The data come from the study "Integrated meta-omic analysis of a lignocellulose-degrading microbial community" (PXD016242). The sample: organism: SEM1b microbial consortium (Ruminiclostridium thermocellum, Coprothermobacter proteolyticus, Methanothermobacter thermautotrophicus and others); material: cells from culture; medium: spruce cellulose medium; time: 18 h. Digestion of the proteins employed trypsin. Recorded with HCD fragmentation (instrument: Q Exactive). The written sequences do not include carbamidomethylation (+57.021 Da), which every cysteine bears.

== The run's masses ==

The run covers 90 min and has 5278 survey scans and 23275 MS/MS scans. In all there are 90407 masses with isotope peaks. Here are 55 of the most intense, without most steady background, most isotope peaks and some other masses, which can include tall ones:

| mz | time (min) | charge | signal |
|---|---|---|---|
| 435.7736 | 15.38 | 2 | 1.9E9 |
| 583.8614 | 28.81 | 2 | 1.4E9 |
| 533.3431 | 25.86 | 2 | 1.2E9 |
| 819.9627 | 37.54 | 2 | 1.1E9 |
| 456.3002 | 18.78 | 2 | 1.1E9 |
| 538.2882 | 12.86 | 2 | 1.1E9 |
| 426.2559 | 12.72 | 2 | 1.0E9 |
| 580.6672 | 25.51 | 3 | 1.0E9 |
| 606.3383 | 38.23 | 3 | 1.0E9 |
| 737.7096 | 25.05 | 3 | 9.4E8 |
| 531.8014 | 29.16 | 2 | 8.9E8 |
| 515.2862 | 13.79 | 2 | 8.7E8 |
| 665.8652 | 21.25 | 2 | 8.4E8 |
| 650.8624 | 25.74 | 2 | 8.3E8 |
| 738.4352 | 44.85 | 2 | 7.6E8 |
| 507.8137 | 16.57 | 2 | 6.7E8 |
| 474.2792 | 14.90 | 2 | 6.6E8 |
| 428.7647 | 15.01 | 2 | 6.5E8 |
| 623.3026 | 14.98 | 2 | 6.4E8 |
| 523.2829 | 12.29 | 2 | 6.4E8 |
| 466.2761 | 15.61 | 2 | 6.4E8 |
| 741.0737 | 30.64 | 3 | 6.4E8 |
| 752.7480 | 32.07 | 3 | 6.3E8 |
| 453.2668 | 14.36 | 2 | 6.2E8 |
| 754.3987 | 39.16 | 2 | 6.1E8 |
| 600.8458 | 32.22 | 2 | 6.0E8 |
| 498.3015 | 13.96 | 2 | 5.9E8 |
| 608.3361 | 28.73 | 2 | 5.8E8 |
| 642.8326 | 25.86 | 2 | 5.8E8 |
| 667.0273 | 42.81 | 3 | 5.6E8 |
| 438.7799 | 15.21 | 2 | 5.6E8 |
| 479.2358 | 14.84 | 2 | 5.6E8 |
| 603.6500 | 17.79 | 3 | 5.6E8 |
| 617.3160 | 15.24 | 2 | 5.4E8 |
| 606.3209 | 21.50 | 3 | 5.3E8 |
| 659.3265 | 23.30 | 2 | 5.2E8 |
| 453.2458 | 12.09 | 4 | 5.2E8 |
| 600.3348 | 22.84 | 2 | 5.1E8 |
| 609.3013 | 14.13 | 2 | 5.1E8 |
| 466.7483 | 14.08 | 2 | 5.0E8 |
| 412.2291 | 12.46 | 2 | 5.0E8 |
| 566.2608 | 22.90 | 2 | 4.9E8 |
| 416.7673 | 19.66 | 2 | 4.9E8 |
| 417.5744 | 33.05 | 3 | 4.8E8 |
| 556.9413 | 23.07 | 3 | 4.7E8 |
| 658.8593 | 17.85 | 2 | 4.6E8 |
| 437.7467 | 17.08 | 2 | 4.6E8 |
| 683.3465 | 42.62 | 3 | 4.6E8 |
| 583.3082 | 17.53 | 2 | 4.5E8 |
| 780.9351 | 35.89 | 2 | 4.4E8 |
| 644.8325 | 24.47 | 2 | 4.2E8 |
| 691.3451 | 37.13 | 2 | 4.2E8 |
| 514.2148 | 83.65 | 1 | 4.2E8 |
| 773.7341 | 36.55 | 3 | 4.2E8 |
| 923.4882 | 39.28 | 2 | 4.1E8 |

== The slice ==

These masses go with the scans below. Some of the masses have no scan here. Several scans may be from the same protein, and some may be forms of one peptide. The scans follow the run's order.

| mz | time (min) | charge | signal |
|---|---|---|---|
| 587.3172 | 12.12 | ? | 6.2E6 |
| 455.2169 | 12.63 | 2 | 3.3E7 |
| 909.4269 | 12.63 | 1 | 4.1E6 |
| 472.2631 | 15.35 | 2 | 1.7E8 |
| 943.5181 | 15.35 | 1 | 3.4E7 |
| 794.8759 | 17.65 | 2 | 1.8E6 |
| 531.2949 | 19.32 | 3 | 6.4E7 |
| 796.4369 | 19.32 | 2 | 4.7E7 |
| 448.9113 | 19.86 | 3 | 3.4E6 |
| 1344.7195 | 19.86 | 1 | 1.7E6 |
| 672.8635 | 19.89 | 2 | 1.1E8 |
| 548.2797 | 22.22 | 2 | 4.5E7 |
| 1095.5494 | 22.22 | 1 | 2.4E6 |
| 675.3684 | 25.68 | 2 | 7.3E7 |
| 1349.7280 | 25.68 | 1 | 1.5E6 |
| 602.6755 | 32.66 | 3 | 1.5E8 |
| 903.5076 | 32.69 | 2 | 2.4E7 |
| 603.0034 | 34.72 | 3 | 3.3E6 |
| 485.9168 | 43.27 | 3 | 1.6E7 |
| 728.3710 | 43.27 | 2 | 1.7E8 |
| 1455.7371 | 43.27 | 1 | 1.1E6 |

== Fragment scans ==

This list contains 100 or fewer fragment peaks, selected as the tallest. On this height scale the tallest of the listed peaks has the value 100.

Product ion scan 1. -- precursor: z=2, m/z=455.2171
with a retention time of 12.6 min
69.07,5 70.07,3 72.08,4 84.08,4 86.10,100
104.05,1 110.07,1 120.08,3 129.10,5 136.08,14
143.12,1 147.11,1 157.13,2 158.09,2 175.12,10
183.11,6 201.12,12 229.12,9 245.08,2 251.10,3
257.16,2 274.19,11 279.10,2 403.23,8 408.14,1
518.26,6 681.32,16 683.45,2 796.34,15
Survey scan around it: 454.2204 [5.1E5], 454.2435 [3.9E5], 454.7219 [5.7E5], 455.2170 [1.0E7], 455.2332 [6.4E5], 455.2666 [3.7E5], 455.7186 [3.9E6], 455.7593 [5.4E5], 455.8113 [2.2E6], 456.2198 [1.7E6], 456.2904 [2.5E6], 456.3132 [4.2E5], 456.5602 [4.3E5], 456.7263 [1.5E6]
Top candidate: IDYDEVR
Estimated confidence: very high
Source protein: Serine hydroxymethyltransferase (glyA, A3DEB1, Acetivibrio thermocellus)
Ion assignments: 175.12: y1+ | 274.19: y2+ | 403.23: y3+ | 518.26: y4+ | 681.32: y5+ | 796.34: y6+ | 229.12: b2+ | 158.09: y1-NH3+ | 257.16: y2-NH3+ | 201.12: a2+ | 245.08: int. DE | 251.10: int. DY-CO | 279.10: int. DY | 408.14: int. YDE | 72.08: immonium V | 86.10: immonium L/I | 136.08: immonium Y

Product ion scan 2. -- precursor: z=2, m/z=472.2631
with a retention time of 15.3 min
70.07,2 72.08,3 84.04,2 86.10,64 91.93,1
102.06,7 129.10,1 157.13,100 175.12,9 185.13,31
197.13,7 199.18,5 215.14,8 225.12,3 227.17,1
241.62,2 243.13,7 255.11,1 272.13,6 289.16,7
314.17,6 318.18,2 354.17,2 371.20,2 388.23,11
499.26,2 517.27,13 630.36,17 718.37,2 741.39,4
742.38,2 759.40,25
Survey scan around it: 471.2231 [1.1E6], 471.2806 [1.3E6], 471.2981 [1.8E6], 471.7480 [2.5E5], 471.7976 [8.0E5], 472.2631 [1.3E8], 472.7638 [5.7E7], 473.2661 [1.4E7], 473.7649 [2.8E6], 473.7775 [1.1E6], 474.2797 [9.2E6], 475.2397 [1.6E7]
Top candidate: AIELEVNR
Estimated confidence: very high
Source protein: Serine hydroxymethyltransferase (glyA, A3DEB1, Acetivibrio thermocellus)
Ion assignments: 175.12: y1+ | 289.16: y2+ | 388.23: y3+ | 517.27: y4+ | 630.36: y5+ | 759.40: y6+ | 185.13: b2+ | 314.17: b3+ | 272.13: y2-NH3+ | 371.20: y3-NH3+ | 499.26: y4-H2O+ | 741.39: y6-H2O+ | 157.13: a2+ | 215.14: int. IE-CO | 225.12: int. IE-H2O | 243.13: int. IE | 72.08: immonium V | 84.04: immonium E-H2O | 86.10: immonium L/I | 102.06: immonium E

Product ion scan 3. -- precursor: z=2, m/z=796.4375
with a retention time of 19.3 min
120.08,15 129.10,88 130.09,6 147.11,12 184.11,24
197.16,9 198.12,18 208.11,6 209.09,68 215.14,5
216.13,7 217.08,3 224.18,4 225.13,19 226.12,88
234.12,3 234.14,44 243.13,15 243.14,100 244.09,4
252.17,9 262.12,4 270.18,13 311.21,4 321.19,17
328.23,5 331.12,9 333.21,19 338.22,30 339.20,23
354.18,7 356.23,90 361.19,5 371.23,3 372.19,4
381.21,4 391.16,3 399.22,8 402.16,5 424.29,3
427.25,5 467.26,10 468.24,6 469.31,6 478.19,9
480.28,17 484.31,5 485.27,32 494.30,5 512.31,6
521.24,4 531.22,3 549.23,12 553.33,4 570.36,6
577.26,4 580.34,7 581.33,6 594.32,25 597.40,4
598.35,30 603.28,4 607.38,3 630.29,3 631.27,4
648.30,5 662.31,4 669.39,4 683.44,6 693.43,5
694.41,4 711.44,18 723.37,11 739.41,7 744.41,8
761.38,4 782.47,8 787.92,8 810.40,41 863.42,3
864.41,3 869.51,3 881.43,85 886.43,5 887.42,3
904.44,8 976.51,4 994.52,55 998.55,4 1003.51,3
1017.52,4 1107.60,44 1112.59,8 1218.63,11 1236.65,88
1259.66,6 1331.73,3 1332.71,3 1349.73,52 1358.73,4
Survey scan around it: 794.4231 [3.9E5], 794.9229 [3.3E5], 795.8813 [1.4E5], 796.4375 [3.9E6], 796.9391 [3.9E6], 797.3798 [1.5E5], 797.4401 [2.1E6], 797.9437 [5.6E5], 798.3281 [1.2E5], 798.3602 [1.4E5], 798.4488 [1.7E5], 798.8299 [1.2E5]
Top candidate: NKIELIASENFVSK
Estimated confidence: very high
Source protein: Serine hydroxymethyltransferase (glyA, A3DEB1, Acetivibrio thermocellus)
Ion assignments: 147.11: y1+ | 234.14: y2+ | 333.21: y3+ | 480.28: y4+ | 594.32: y5+ | 723.37: y6+ | 810.40: y7+ | 881.43: y8+ | 994.52: y9+ | 1107.60: y10+ | 1236.65: y11+ | 1349.73: y12+ | 739.41: y13++ | 243.14: b2+ | 356.23: b3+ | 485.27: b4+ | 598.35: b5+ | 711.44: b6+ | 782.47: b7+ | 869.51: b8+ | 998.55: b9+ | 1112.59: b10+ | 1259.66: b11+ | 1358.73: b12+ | 129.10: y1-H2O+ | 130.09: y1-NH3+ | 216.13: y2-H2O+ | 863.42: y8-H2O+ | 864.41: y8-NH3+ | 976.51: y9-H2O+ | 1218.63: y11-H2O+ | 1331.73: y12-H2O+ | 1332.71: y12-NH3+ | 225.13: b2-H2O+ | 226.12: b2-NH3+ | 338.22: b3-H2O+ | 339.20: b3-NH3+ | 467.26: b4-H2O+ | 468.24: b4-NH3+ | 580.34: b5-H2O+ | 581.33: b5-NH3+ | 693.43: b6-H2O+ | 694.41: b6-NH3+ | 328.23: a3+ | 570.36: a5+ | 683.44: a6+ | 787.92: precursor-NH3++ | 215.14: int. IE-CO | 217.08: int. SE | 234.12: int. NF-CO | 243.13: int. IE | 244.09: int. EN | 262.12: int. NF | 331.12: int. SEN | 361.19: int. NFV | 371.23: int. KIE | 391.16: int. ENF | 402.16: int. ASEN | 427.25: int. ELIA | 478.19: int. SENF | 484.31: int. KIEL | 120.08: immonium F

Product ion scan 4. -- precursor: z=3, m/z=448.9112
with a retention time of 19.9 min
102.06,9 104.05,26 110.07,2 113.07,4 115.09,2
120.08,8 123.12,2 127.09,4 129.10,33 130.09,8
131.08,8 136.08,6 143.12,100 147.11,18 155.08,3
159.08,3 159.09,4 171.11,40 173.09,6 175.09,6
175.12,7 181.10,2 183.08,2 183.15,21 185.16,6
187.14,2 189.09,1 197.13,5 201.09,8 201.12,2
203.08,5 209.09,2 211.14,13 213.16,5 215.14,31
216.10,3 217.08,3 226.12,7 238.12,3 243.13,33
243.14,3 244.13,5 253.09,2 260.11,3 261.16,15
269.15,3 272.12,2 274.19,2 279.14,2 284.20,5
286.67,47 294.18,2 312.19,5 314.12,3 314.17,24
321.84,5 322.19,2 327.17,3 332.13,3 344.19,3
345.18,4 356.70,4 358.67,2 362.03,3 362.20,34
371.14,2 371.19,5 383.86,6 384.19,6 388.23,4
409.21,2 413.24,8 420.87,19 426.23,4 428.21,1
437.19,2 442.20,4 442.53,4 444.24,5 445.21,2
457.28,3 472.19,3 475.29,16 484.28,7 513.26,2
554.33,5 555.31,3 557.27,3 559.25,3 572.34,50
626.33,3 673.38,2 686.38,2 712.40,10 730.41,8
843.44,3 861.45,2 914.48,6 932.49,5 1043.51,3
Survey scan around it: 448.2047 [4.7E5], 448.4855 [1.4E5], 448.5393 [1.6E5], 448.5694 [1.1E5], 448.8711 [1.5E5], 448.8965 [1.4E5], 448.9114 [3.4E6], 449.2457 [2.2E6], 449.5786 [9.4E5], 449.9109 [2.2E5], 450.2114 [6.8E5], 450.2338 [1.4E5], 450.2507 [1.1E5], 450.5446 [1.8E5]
Top candidate: AVIEAMGTPLTNK
Estimated confidence: very high
Source protein: Serine hydroxymethyltransferase (glyA, A3DEB1, Acetivibrio thermocellus)
Ion assignments: 147.11: y1+ | 261.16: y2+ | 131.08: y2++ | 362.20: y3+ | 475.29: y4+ | 572.34: y5+ | 286.67: y5++ | 673.38: y6+ | 730.41: y7+ | 861.45: y8+ | 932.49: y9+ | 171.11: b2+ | 284.20: b3+ | 413.24: b4+ | 484.28: b5+ | 129.10: y1-H2O+ | 130.09: y1-NH3+ | 243.14: y2-H2O+ | 244.13: y2-NH3+ | 344.19: y3-H2O+ | 345.18: y3-NH3+ | 173.09: y3-NH3++ | 457.28: y4-H2O+ | 554.33: y5-H2O+ | 555.31: y5-NH3+ | 712.40: y7-H2O+ | 356.70: y7-H2O++ | 843.44: y8-H2O+ | 914.48: y9-H2O+ | 1043.51: y10-H2O+ | 143.12: a2+ | 159.08: int. GT | 175.09: int. AM-CO | 183.08: int. EA-H2O | 183.15: int. PL-CO | 185.16: int. VI-CO | 187.14: int. LT-CO | 197.13: int. LT-H2O | 201.09: int. EA | 203.08: int. AM | 211.14: int. PL | 213.16: int. VI | 215.14: int. LT | 216.10: int. TN | 243.13: int. IE | 260.11: int. AMG | 294.18: int. TPL-H2O | 312.19: int. TPL | 314.12: int. EAM-H2O | 314.17: int. IEA | 332.13: int. EAM | 426.23: int. PLTN | 445.21: int. IEAM | 102.06: immonium E | 104.05: immonium M

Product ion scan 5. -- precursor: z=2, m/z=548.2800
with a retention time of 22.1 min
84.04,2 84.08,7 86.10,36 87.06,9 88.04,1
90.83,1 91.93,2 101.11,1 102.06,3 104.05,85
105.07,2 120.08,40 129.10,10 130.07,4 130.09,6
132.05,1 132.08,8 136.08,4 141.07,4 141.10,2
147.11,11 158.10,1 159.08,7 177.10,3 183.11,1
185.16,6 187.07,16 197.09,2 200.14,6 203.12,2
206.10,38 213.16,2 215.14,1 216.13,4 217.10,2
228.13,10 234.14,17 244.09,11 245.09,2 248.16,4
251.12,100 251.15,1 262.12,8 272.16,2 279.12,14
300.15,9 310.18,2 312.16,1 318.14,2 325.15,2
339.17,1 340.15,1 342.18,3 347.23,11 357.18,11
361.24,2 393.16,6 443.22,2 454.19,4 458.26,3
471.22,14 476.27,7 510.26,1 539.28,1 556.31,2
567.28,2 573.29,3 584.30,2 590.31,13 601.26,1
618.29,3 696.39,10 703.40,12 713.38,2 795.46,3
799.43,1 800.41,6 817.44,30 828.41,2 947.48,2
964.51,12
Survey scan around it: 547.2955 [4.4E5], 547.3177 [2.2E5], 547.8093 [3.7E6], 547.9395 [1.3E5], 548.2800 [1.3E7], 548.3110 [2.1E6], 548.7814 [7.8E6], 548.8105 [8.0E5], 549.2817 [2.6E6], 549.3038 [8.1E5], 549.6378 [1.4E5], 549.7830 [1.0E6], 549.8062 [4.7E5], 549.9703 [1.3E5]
Top candidate: MFNLNEISK
Estimated confidence: very high
Source protein: Serine hydroxymethyltransferase (glyA, A3DEB1, Acetivibrio thermocellus)
Ion assignments: 147.11: y1+ | 234.14: y2+ | 347.23: y3+ | 476.27: y4+ | 590.31: y5+ | 703.40: y6+ | 817.44: y7+ | 964.51: y8+ | 279.12: b2+ | 393.16: b3+ | 129.10: y1-H2O+ | 130.09: y1-NH3+ | 216.13: y2-H2O+ | 458.26: y4-H2O+ | 573.29: y5-NH3+ | 799.43: y7-H2O+ | 800.41: y7-NH3+ | 947.48: y8-NH3+ | 251.12: a2+ | 200.14: int. NL-CO | 228.13: int. NL | 244.09: int. NE | 262.12: int. FN | 339.17: int. LNE-H2O | 342.18: int. NLN | 357.18: int. LNE | 471.22: int. NLNE | 84.04: immonium E-H2O | 84.08: immonium K-NH3 | 86.10: immonium L/I | 87.06: immonium N | 101.11: immonium K | 102.06: immonium E | 104.05: immonium M | 120.08: immonium F
Probably co-isolated: GELVFSTITK, charge 2, m/z 547.81; its peaks: 187.07: b2+ | 248.16: y2+ | 300.15: b3+ | 361.24: y3+ | 696.39: y6+ | 795.46: y7+

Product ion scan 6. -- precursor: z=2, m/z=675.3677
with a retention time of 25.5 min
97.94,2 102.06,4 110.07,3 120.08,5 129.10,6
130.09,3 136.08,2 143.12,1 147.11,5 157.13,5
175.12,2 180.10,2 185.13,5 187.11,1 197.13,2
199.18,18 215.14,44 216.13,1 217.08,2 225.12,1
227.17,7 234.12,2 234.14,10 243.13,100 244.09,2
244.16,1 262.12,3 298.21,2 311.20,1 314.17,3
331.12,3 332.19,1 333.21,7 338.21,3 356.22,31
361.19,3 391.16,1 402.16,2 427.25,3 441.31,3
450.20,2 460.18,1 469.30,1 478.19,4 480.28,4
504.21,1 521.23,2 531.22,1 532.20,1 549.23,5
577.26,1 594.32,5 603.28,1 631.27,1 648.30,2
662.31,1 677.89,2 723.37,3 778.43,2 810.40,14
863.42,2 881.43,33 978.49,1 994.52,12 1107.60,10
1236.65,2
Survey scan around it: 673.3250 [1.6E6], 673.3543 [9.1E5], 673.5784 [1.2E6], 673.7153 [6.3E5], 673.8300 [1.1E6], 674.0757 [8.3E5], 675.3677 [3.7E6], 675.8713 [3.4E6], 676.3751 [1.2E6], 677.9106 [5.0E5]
Compared with scan 3, this peptide measures about 242.14 Da lighter. Recurring here: that scan's y4+, y5+, y6+, y7+, y8+, y9+, y10+ and y11+. Moved by the same mass: that scan's b4+ to 243.13 (b2+ here), b5+ to 356.22 (b3+ here), b6+ to 469.30 (b4+ here).
Top candidate: IELIASENFVSK
Estimated confidence: very high
Source protein: Serine hydroxymethyltransferase (glyA, A3DEB1, Acetivibrio thermocellus)
Ion assignments: 147.11: y1+ | 234.14: y2+ | 333.21: y3+ | 480.28: y4+ | 594.32: y5+ | 723.37: y6+ | 810.40: y7+ | 881.43: y8+ | 994.52: y9+ | 1107.60: y10+ | 1236.65: y11+ | 243.13: b2+ | 356.22: b3+ | 469.30: b4+ | 129.10: y1-H2O+ | 130.09: y1-NH3+ | 216.13: y2-H2O+ | 863.42: y8-H2O+ | 225.12: b2-H2O+ | 338.21: b3-H2O+ | 215.14: a2+ | 441.31: a4+ | 157.13: int. IA-CO | 185.13: int. IA | 187.11: int. VS | 199.18: int. LI-CO | 217.08: int. SE | 227.17: int. LI | 234.12: int. NF-CO | 244.09: int. EN | 262.12: int. NF | 298.21: int. LIA | 331.12: int. SEN | 361.19: int. NFV | 391.16: int. ENF | 402.16: int. ASEN | 427.25: int. ELIA | 478.19: int. SENF | 102.06: immonium E | 120.08: immonium F

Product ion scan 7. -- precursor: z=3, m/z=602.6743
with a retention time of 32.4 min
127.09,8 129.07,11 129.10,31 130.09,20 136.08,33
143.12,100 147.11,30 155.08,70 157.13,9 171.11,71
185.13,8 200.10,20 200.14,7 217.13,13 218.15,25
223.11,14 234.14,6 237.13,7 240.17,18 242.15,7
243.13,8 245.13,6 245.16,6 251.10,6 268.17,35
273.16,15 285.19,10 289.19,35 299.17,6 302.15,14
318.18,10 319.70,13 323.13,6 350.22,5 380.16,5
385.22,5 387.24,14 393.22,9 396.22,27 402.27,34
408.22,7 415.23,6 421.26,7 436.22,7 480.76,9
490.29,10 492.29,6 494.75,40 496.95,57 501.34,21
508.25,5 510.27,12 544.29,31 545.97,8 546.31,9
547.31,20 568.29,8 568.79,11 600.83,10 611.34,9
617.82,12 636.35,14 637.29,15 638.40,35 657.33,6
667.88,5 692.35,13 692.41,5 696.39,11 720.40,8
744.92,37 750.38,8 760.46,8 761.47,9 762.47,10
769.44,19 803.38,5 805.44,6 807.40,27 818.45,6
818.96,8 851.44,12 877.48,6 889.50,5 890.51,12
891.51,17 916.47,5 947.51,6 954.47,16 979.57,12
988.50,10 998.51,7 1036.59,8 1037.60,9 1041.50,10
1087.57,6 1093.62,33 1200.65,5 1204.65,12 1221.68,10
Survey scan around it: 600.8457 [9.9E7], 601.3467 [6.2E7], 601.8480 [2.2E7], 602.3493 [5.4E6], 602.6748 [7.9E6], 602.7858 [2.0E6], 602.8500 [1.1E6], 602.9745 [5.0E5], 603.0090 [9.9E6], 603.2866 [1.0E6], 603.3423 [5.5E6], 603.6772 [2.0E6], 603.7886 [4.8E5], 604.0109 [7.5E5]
Top candidate: AVFPGIQGGPLMHVIAAK
Estimated confidence: very high
Source protein: Serine hydroxymethyltransferase (glyA, A3DEB1, Acetivibrio thermocellus)
Ion assignments: 147.11: y1+ | 218.15: y2+ | 289.19: y3+ | 402.27: y4+ | 501.34: y5+ | 638.40: y6+ | 319.70: y6++ | 769.44: y7+ | 385.22: y7++ | 979.57: y9+ | 490.29: y9++ | 1036.59: y10+ | 1093.62: y11+ | 547.31: y11++ | 1221.68: y12+ | 611.34: y12++ | 667.88: y13++ | 696.39: y14++ | 744.92: y15++ | 496.95: y15+++ | 818.45: y16++ | 545.97: y16+++ | 171.11: b2+ | 318.18: b3+ | 415.23: b4+ | 129.10: y1-H2O+ | 130.09: y1-NH3+ | 200.14: y2-H2O+ | 1204.65: y12-NH3+ | 143.12: a2+ | 387.24: a4+ | 268.17: int. PGI | 299.17: int. GIQ | 302.15: int. FPG | 350.22: int. HVI | 396.22: int. PGIQ | 421.26: int. HVIA | 510.27: int. PGIQGG | 546.31: y16+++ isotope | 818.96: y16++ isotope | 1037.60: y10+ isotope
Probably co-isolated: YSFGLEDAFR, charge 2, m/z 602.78; its peaks: 251.10: b2+ | 393.22: y3+ | 508.25: y4+ | 637.29: y5+ | 750.38: y6+ | 807.40: y7+ | 954.47: y8+ | 1041.50: y9+

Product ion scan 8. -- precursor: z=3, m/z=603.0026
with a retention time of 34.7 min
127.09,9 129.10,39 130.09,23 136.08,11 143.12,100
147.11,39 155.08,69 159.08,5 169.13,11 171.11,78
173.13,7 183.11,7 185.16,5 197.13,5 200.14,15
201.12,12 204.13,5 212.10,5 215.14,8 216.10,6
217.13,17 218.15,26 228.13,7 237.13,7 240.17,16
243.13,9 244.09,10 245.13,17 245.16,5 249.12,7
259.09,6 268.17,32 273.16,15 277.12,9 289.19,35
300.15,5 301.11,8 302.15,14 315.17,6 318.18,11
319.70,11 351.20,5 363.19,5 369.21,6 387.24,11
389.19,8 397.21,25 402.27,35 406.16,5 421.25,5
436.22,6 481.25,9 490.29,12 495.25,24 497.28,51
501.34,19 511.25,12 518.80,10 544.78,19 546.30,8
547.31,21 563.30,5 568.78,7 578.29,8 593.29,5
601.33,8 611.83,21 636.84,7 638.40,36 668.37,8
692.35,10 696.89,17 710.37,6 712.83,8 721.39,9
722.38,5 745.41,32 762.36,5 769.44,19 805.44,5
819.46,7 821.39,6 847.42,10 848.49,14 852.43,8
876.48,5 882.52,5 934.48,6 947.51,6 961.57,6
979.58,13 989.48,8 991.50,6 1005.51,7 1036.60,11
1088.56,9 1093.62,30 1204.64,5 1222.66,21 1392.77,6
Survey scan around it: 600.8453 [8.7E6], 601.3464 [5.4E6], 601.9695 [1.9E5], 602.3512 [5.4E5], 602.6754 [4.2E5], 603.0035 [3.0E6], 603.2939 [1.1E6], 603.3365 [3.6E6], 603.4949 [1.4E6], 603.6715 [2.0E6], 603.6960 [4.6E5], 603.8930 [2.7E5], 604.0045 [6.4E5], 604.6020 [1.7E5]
Compared with scan 7, this peptide measures about 0.98 Da heavier. The peaks in common include scan 7's y6+, y6++, y7+, y9+, y9++, y10+, y11+ and y11++. Shifted by that mass, divided by the ion's charge: scan 7's y12+ to 1222.66, y12++ to 611.83, y13++ to 668.37, y14++ to 696.89, y15++ to 745.41.
Top candidate: AVFPGIQ[Deamidated]GGPLMHVIAAK
Estimated confidence: very high
Source protein: Serine hydroxymethyltransferase (glyA, A3DEB1, Acetivibrio thermocellus)
Ion assignments: 147.11: y1+ | 218.15: y2+ | 289.19: y3+ | 402.27: y4+ | 501.34: y5+ | 638.40: y6+ | 319.70: y6++ | 769.44: y7+ | 882.52: y8+ | 979.58: y9+ | 490.29: y9++ | 1036.60: y10+ | 518.80: y10++ | 1093.62: y11+ | 547.31: y11++ | 1222.66: y12+ | 611.83: y12++ | 668.37: y13++ | 1392.77: y14+ | 696.89: y14++ | 745.41: y15++ | 497.28: y15+++ | 546.30: y16+++ | 171.11: b2+ | 318.18: b3+ | 129.10: y1-H2O+ | 130.09: y1-NH3+ | 200.14: y2-H2O+ | 201.12: y2-NH3+ | 143.12: a2+ | 127.09: int. PG-CO | 155.08: int. PG | 212.10: int. GGP | 215.14: int. IQ[Deamidated]-CO | 217.13: int. FP-CO | 237.13: int. HV | 243.13: int. IQ[Deamidated] | 244.09: int. Q[Deamidated]GG | 245.13: int. FP | 268.17: int. PGI | 300.15: int. GIQ[Deamidated] | 302.15: int. FPG | 397.21: int. PGIQ[Deamidated] | 421.25: int. HVIA | 511.25: int. PGIQ[Deamidated]GG

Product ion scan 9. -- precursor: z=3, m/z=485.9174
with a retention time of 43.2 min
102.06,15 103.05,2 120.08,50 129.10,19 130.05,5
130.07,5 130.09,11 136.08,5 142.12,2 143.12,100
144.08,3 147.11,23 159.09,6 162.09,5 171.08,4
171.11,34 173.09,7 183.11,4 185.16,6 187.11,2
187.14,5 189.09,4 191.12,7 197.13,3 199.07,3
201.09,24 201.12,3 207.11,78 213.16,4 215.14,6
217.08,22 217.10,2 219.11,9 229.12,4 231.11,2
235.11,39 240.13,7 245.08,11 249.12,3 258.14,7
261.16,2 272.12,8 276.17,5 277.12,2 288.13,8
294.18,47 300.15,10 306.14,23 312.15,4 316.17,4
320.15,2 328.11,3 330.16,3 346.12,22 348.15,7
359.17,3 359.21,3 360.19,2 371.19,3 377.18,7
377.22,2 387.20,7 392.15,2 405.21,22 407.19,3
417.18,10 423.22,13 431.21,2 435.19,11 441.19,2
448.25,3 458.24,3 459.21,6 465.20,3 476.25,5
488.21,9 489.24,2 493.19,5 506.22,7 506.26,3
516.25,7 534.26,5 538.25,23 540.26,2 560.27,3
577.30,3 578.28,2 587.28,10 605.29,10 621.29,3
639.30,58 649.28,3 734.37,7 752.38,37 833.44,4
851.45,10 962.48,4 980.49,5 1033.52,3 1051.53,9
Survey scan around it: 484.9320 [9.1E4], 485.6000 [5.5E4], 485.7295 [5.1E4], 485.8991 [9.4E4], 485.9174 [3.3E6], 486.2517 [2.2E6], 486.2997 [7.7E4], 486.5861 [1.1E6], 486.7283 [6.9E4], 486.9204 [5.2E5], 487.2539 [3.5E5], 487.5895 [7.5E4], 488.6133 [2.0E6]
Top candidate: AVSFAEVLTDEFK
Estimated confidence: very high
Source protein: Serine hydroxymethyltransferase (glyA, A3DEB1, Acetivibrio thermocellus)
Ion assignments: 147.11: y1+ | 294.18: y2+ | 423.22: y3+ | 538.25: y4+ | 639.30: y5+ | 320.15: y5++ | 752.38: y6+ | 851.45: y7+ | 980.49: y8+ | 1051.53: y9+ | 171.11: b2+ | 258.14: b3+ | 405.21: b4+ | 476.25: b5+ | 605.29: b6+ | 1033.52: b10+ | 129.10: y1-H2O+ | 130.09: y1-NH3+ | 276.17: y2-H2O+ | 621.29: y5-H2O+ | 734.37: y6-H2O+ | 833.44: y7-H2O+ | 962.48: y8-H2O+ | 240.13: b3-H2O+ | 387.20: b4-H2O+ | 458.24: b5-H2O+ | 587.28: b6-H2O+ | 143.12: a2+ | 377.22: a4+ | 448.25: a5+ | 577.30: a6+ | 173.09: int. AE-CO | 185.16: int. VL-CO | 187.11: int. VS | 187.14: int. LT-CO | 189.09: int. TD-CO | 191.12: int. FA-CO | 197.13: int. LT-H2O | 199.07: int. TD-H2O | 201.09: int. AE | 201.12: int. EV-CO | 207.11: int. SF-CO | 213.16: int. VL | 215.14: int. LT | 217.08: int. TD | 217.10: int. SF-H2O | 219.11: int. FA | 229.12: int. EV | 235.11: int. SF | 245.08: int. DE | 249.12: int. EF-CO | 277.12: int. EF | 288.13: int. SFA-H2O | 300.15: int. AEV | 306.14: int. SFA | 312.15: int. LTD-H2O | 328.11: int. TDE-H2O | 330.16: int. LTD | 346.12: int. TDE | 348.15: int. FAE | 392.15: int. DEF | 435.19: int. SFAE | 459.21: int. LTDE | 493.19: int. TDEF | 102.06: immonium E | 120.08: immonium F

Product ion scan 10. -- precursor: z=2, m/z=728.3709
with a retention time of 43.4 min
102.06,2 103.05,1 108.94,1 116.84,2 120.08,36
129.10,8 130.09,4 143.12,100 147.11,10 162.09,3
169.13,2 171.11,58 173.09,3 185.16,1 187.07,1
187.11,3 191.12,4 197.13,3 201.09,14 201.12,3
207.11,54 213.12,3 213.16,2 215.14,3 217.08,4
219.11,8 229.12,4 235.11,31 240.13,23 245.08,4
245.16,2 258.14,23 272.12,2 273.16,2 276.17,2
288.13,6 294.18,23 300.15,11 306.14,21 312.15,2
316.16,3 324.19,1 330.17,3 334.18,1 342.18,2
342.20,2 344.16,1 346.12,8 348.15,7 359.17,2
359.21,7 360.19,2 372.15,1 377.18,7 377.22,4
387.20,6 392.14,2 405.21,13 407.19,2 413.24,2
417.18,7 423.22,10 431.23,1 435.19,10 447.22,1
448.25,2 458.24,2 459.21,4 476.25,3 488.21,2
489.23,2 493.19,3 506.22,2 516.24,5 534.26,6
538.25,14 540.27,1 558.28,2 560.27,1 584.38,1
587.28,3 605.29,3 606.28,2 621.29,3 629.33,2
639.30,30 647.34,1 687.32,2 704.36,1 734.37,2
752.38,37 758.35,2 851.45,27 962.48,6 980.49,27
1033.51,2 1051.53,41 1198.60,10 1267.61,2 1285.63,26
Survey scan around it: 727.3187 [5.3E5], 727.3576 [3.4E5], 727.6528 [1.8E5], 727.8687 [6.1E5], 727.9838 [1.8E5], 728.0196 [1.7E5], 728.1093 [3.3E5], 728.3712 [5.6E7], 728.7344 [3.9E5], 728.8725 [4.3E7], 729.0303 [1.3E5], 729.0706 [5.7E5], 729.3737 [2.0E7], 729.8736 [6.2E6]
The same neutral mass as scan 9, at another charge and at about the same time. Recurring here: that scan's y2+, y3+, y4+, y5+, y6+, y7+, y8+ and y9+.
Top candidate: AVSFAEVLTDEFK
Estimated confidence: very high
Source protein: Serine hydroxymethyltransferase (glyA, A3DEB1, Acetivibrio thermocellus)
Ion assignments: 147.11: y1+ | 294.18: y2+ | 423.22: y3+ | 538.25: y4+ | 639.30: y5+ | 752.38: y6+ | 851.45: y7+ | 980.49: y8+ | 1051.53: y9+ | 1198.60: y10+ | 1285.63: y11+ | 171.11: b2+ | 258.14: b3+ | 405.21: b4+ | 476.25: b5+ | 605.29: b6+ | 704.36: b7+ | 1033.51: b10+ | 129.10: y1-H2O+ | 130.09: y1-NH3+ | 276.17: y2-H2O+ | 621.29: y5-H2O+ | 734.37: y6-H2O+ | 962.48: y8-H2O+ | 1267.61: y11-H2O+ | 240.13: b3-H2O+ | 387.20: b4-H2O+ | 458.24: b5-H2O+ | 587.28: b6-H2O+ | 143.12: a2+ | 377.22: a4+ | 448.25: a5+ | 173.09: int. AE-CO | 185.16: int. VL-CO | 187.11: int. VS | 191.12: int. FA-CO | 197.13: int. LT-H2O | 201.09: int. AE | 201.12: int. EV-CO | 207.11: int. SF-CO | 213.16: int. VL | 215.14: int. LT | 217.08: int. TD | 219.11: int. FA | 229.12: int. EV | 235.11: int. SF | 245.08: int. DE | 288.13: int. SFA-H2O | 300.15: int. AEV | 306.14: int. SFA | 312.15: int. LTD-H2O | 316.16: int. VSF-H2O | 324.19: int. EVL-H2O | 330.17: int. LTD | 334.18: int. VSF | 342.20: int. EVL | 346.12: int. TDE | 348.15: int. FAE | 392.14: int. DEF | 413.24: int. AEVL | 435.19: int. SFAE | 447.22: int. FAEV | 459.21: int. LTDE | 493.19: int. TDEF | 102.06: immonium E | 120.08: immonium F

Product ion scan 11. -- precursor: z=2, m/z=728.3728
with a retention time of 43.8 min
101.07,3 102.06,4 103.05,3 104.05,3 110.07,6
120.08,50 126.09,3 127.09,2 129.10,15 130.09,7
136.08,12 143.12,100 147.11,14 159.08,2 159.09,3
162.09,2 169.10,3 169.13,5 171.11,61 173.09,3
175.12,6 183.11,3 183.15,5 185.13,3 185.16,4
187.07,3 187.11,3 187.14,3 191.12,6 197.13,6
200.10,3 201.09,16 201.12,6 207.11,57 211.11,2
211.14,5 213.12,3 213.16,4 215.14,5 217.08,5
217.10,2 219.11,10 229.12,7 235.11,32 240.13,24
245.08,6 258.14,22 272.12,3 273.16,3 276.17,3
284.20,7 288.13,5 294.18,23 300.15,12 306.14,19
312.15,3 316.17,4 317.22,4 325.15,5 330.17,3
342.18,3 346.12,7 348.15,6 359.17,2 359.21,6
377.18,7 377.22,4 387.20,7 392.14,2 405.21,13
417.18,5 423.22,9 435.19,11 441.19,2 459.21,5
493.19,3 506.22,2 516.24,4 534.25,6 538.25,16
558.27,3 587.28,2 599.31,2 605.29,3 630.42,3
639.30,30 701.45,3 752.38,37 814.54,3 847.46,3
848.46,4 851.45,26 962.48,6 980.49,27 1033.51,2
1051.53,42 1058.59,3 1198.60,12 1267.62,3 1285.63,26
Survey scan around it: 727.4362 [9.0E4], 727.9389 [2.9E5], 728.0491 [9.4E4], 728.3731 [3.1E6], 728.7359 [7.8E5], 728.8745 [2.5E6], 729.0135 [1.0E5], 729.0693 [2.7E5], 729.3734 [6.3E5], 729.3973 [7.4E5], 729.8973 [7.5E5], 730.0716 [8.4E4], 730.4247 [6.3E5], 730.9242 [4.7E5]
Same neutral mass as scan 9, in a different charge state. The peaks in common include scan 9's y2+, y3+, y4+, y5+, y6+, y7+, y8+ and y9+.
Top candidate: AVSFAEVLTDEFK
Estimated confidence: very high
Source protein: Serine hydroxymethyltransferase (glyA, A3DEB1, Acetivibrio thermocellus)
Ion assignments: 147.11: y1+ | 294.18: y2+ | 423.22: y3+ | 538.25: y4+ | 639.30: y5+ | 752.38: y6+ | 851.45: y7+ | 980.49: y8+ | 1051.53: y9+ | 1198.60: y10+ | 1285.63: y11+ | 171.11: b2+ | 258.14: b3+ | 405.21: b4+ | 605.29: b6+ | 1033.51: b10+ | 129.10: y1-H2O+ | 130.09: y1-NH3+ | 276.17: y2-H2O+ | 962.48: y8-H2O+ | 1267.62: y11-H2O+ | 240.13: b3-H2O+ | 387.20: b4-H2O+ | 587.28: b6-H2O+ | 143.12: a2+ | 377.22: a4+ | 169.10: int. VS-H2O | 173.09: int. AE-CO | 185.16: int. VL-CO | 187.11: int. VS | 187.14: int. LT-CO | 191.12: int. FA-CO | 197.13: int. LT-H2O | 201.09: int. AE | 201.12: int. EV-CO | 207.11: int. SF-CO | 211.11: int. EV-H2O | 213.16: int. VL | 215.14: int. LT | 217.08: int. TD | 217.10: int. SF-H2O | 219.11: int. FA | 229.12: int. EV | 235.11: int. SF | 245.08: int. DE | 288.13: int. SFA-H2O | 300.15: int. AEV | 306.14: int. SFA | 312.15: int. LTD-H2O | 330.17: int. LTD | 346.12: int. TDE | 348.15: int. FAE | 392.14: int. DEF | 435.19: int. SFAE | 459.21: int. LTDE | 493.19: int. TDEF | 102.06: immonium E | 120.08: immonium F

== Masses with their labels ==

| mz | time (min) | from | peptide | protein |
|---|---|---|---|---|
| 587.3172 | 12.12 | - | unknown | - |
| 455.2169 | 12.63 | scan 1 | IDYDEVR | glyA |
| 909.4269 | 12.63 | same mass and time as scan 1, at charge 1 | IDYDEVR | glyA |
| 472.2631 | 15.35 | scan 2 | AIELEVNR | glyA |
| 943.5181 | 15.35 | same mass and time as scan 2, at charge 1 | AIELEVNR | glyA |
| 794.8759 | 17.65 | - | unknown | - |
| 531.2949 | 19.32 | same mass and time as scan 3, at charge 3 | NKIELIASENFVSK | glyA |
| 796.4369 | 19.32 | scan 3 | NKIELIASENFVSK | glyA |
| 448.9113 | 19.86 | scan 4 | AVIEAMGTPLTNK | glyA |
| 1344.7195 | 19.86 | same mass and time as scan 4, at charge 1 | AVIEAMGTPLTNK | glyA |
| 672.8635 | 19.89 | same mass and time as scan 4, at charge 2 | AVIEAMGTPLTNK | glyA |
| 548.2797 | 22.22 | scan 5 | MFNLNEISK | glyA |
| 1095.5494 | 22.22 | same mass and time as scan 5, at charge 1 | MFNLNEISK | glyA |
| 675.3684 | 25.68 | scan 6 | IELIASENFVSK | glyA |
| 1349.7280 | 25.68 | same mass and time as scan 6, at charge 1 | IELIASENFVSK | glyA |
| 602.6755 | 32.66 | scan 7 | AVFPGIQGGPLMHVIAAK | glyA |
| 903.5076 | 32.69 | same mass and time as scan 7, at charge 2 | AVFPGIQGGPLMHVIAAK | glyA |
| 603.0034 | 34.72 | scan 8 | AVFPGIQ[Deamidated]GGPLMHVIAAK | glyA |
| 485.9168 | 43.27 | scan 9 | AVSFAEVLTDEFK | glyA |
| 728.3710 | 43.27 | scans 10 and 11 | AVSFAEVLTDEFK | glyA |
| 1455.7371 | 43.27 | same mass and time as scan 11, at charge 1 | AVSFAEVLTDEFK | glyA |

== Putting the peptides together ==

- Scans 1, 2, 3, 4, 5, 6, 7, 8, 9, 10 and 11: 8 peptides of Serine hydroxymethyltransferase (glyA, A3DEB1, Acetivibrio thermocellus). These scans cover residues 1-9, 17-24, 27-53, 153-159 and 252-282 of its 412 residues.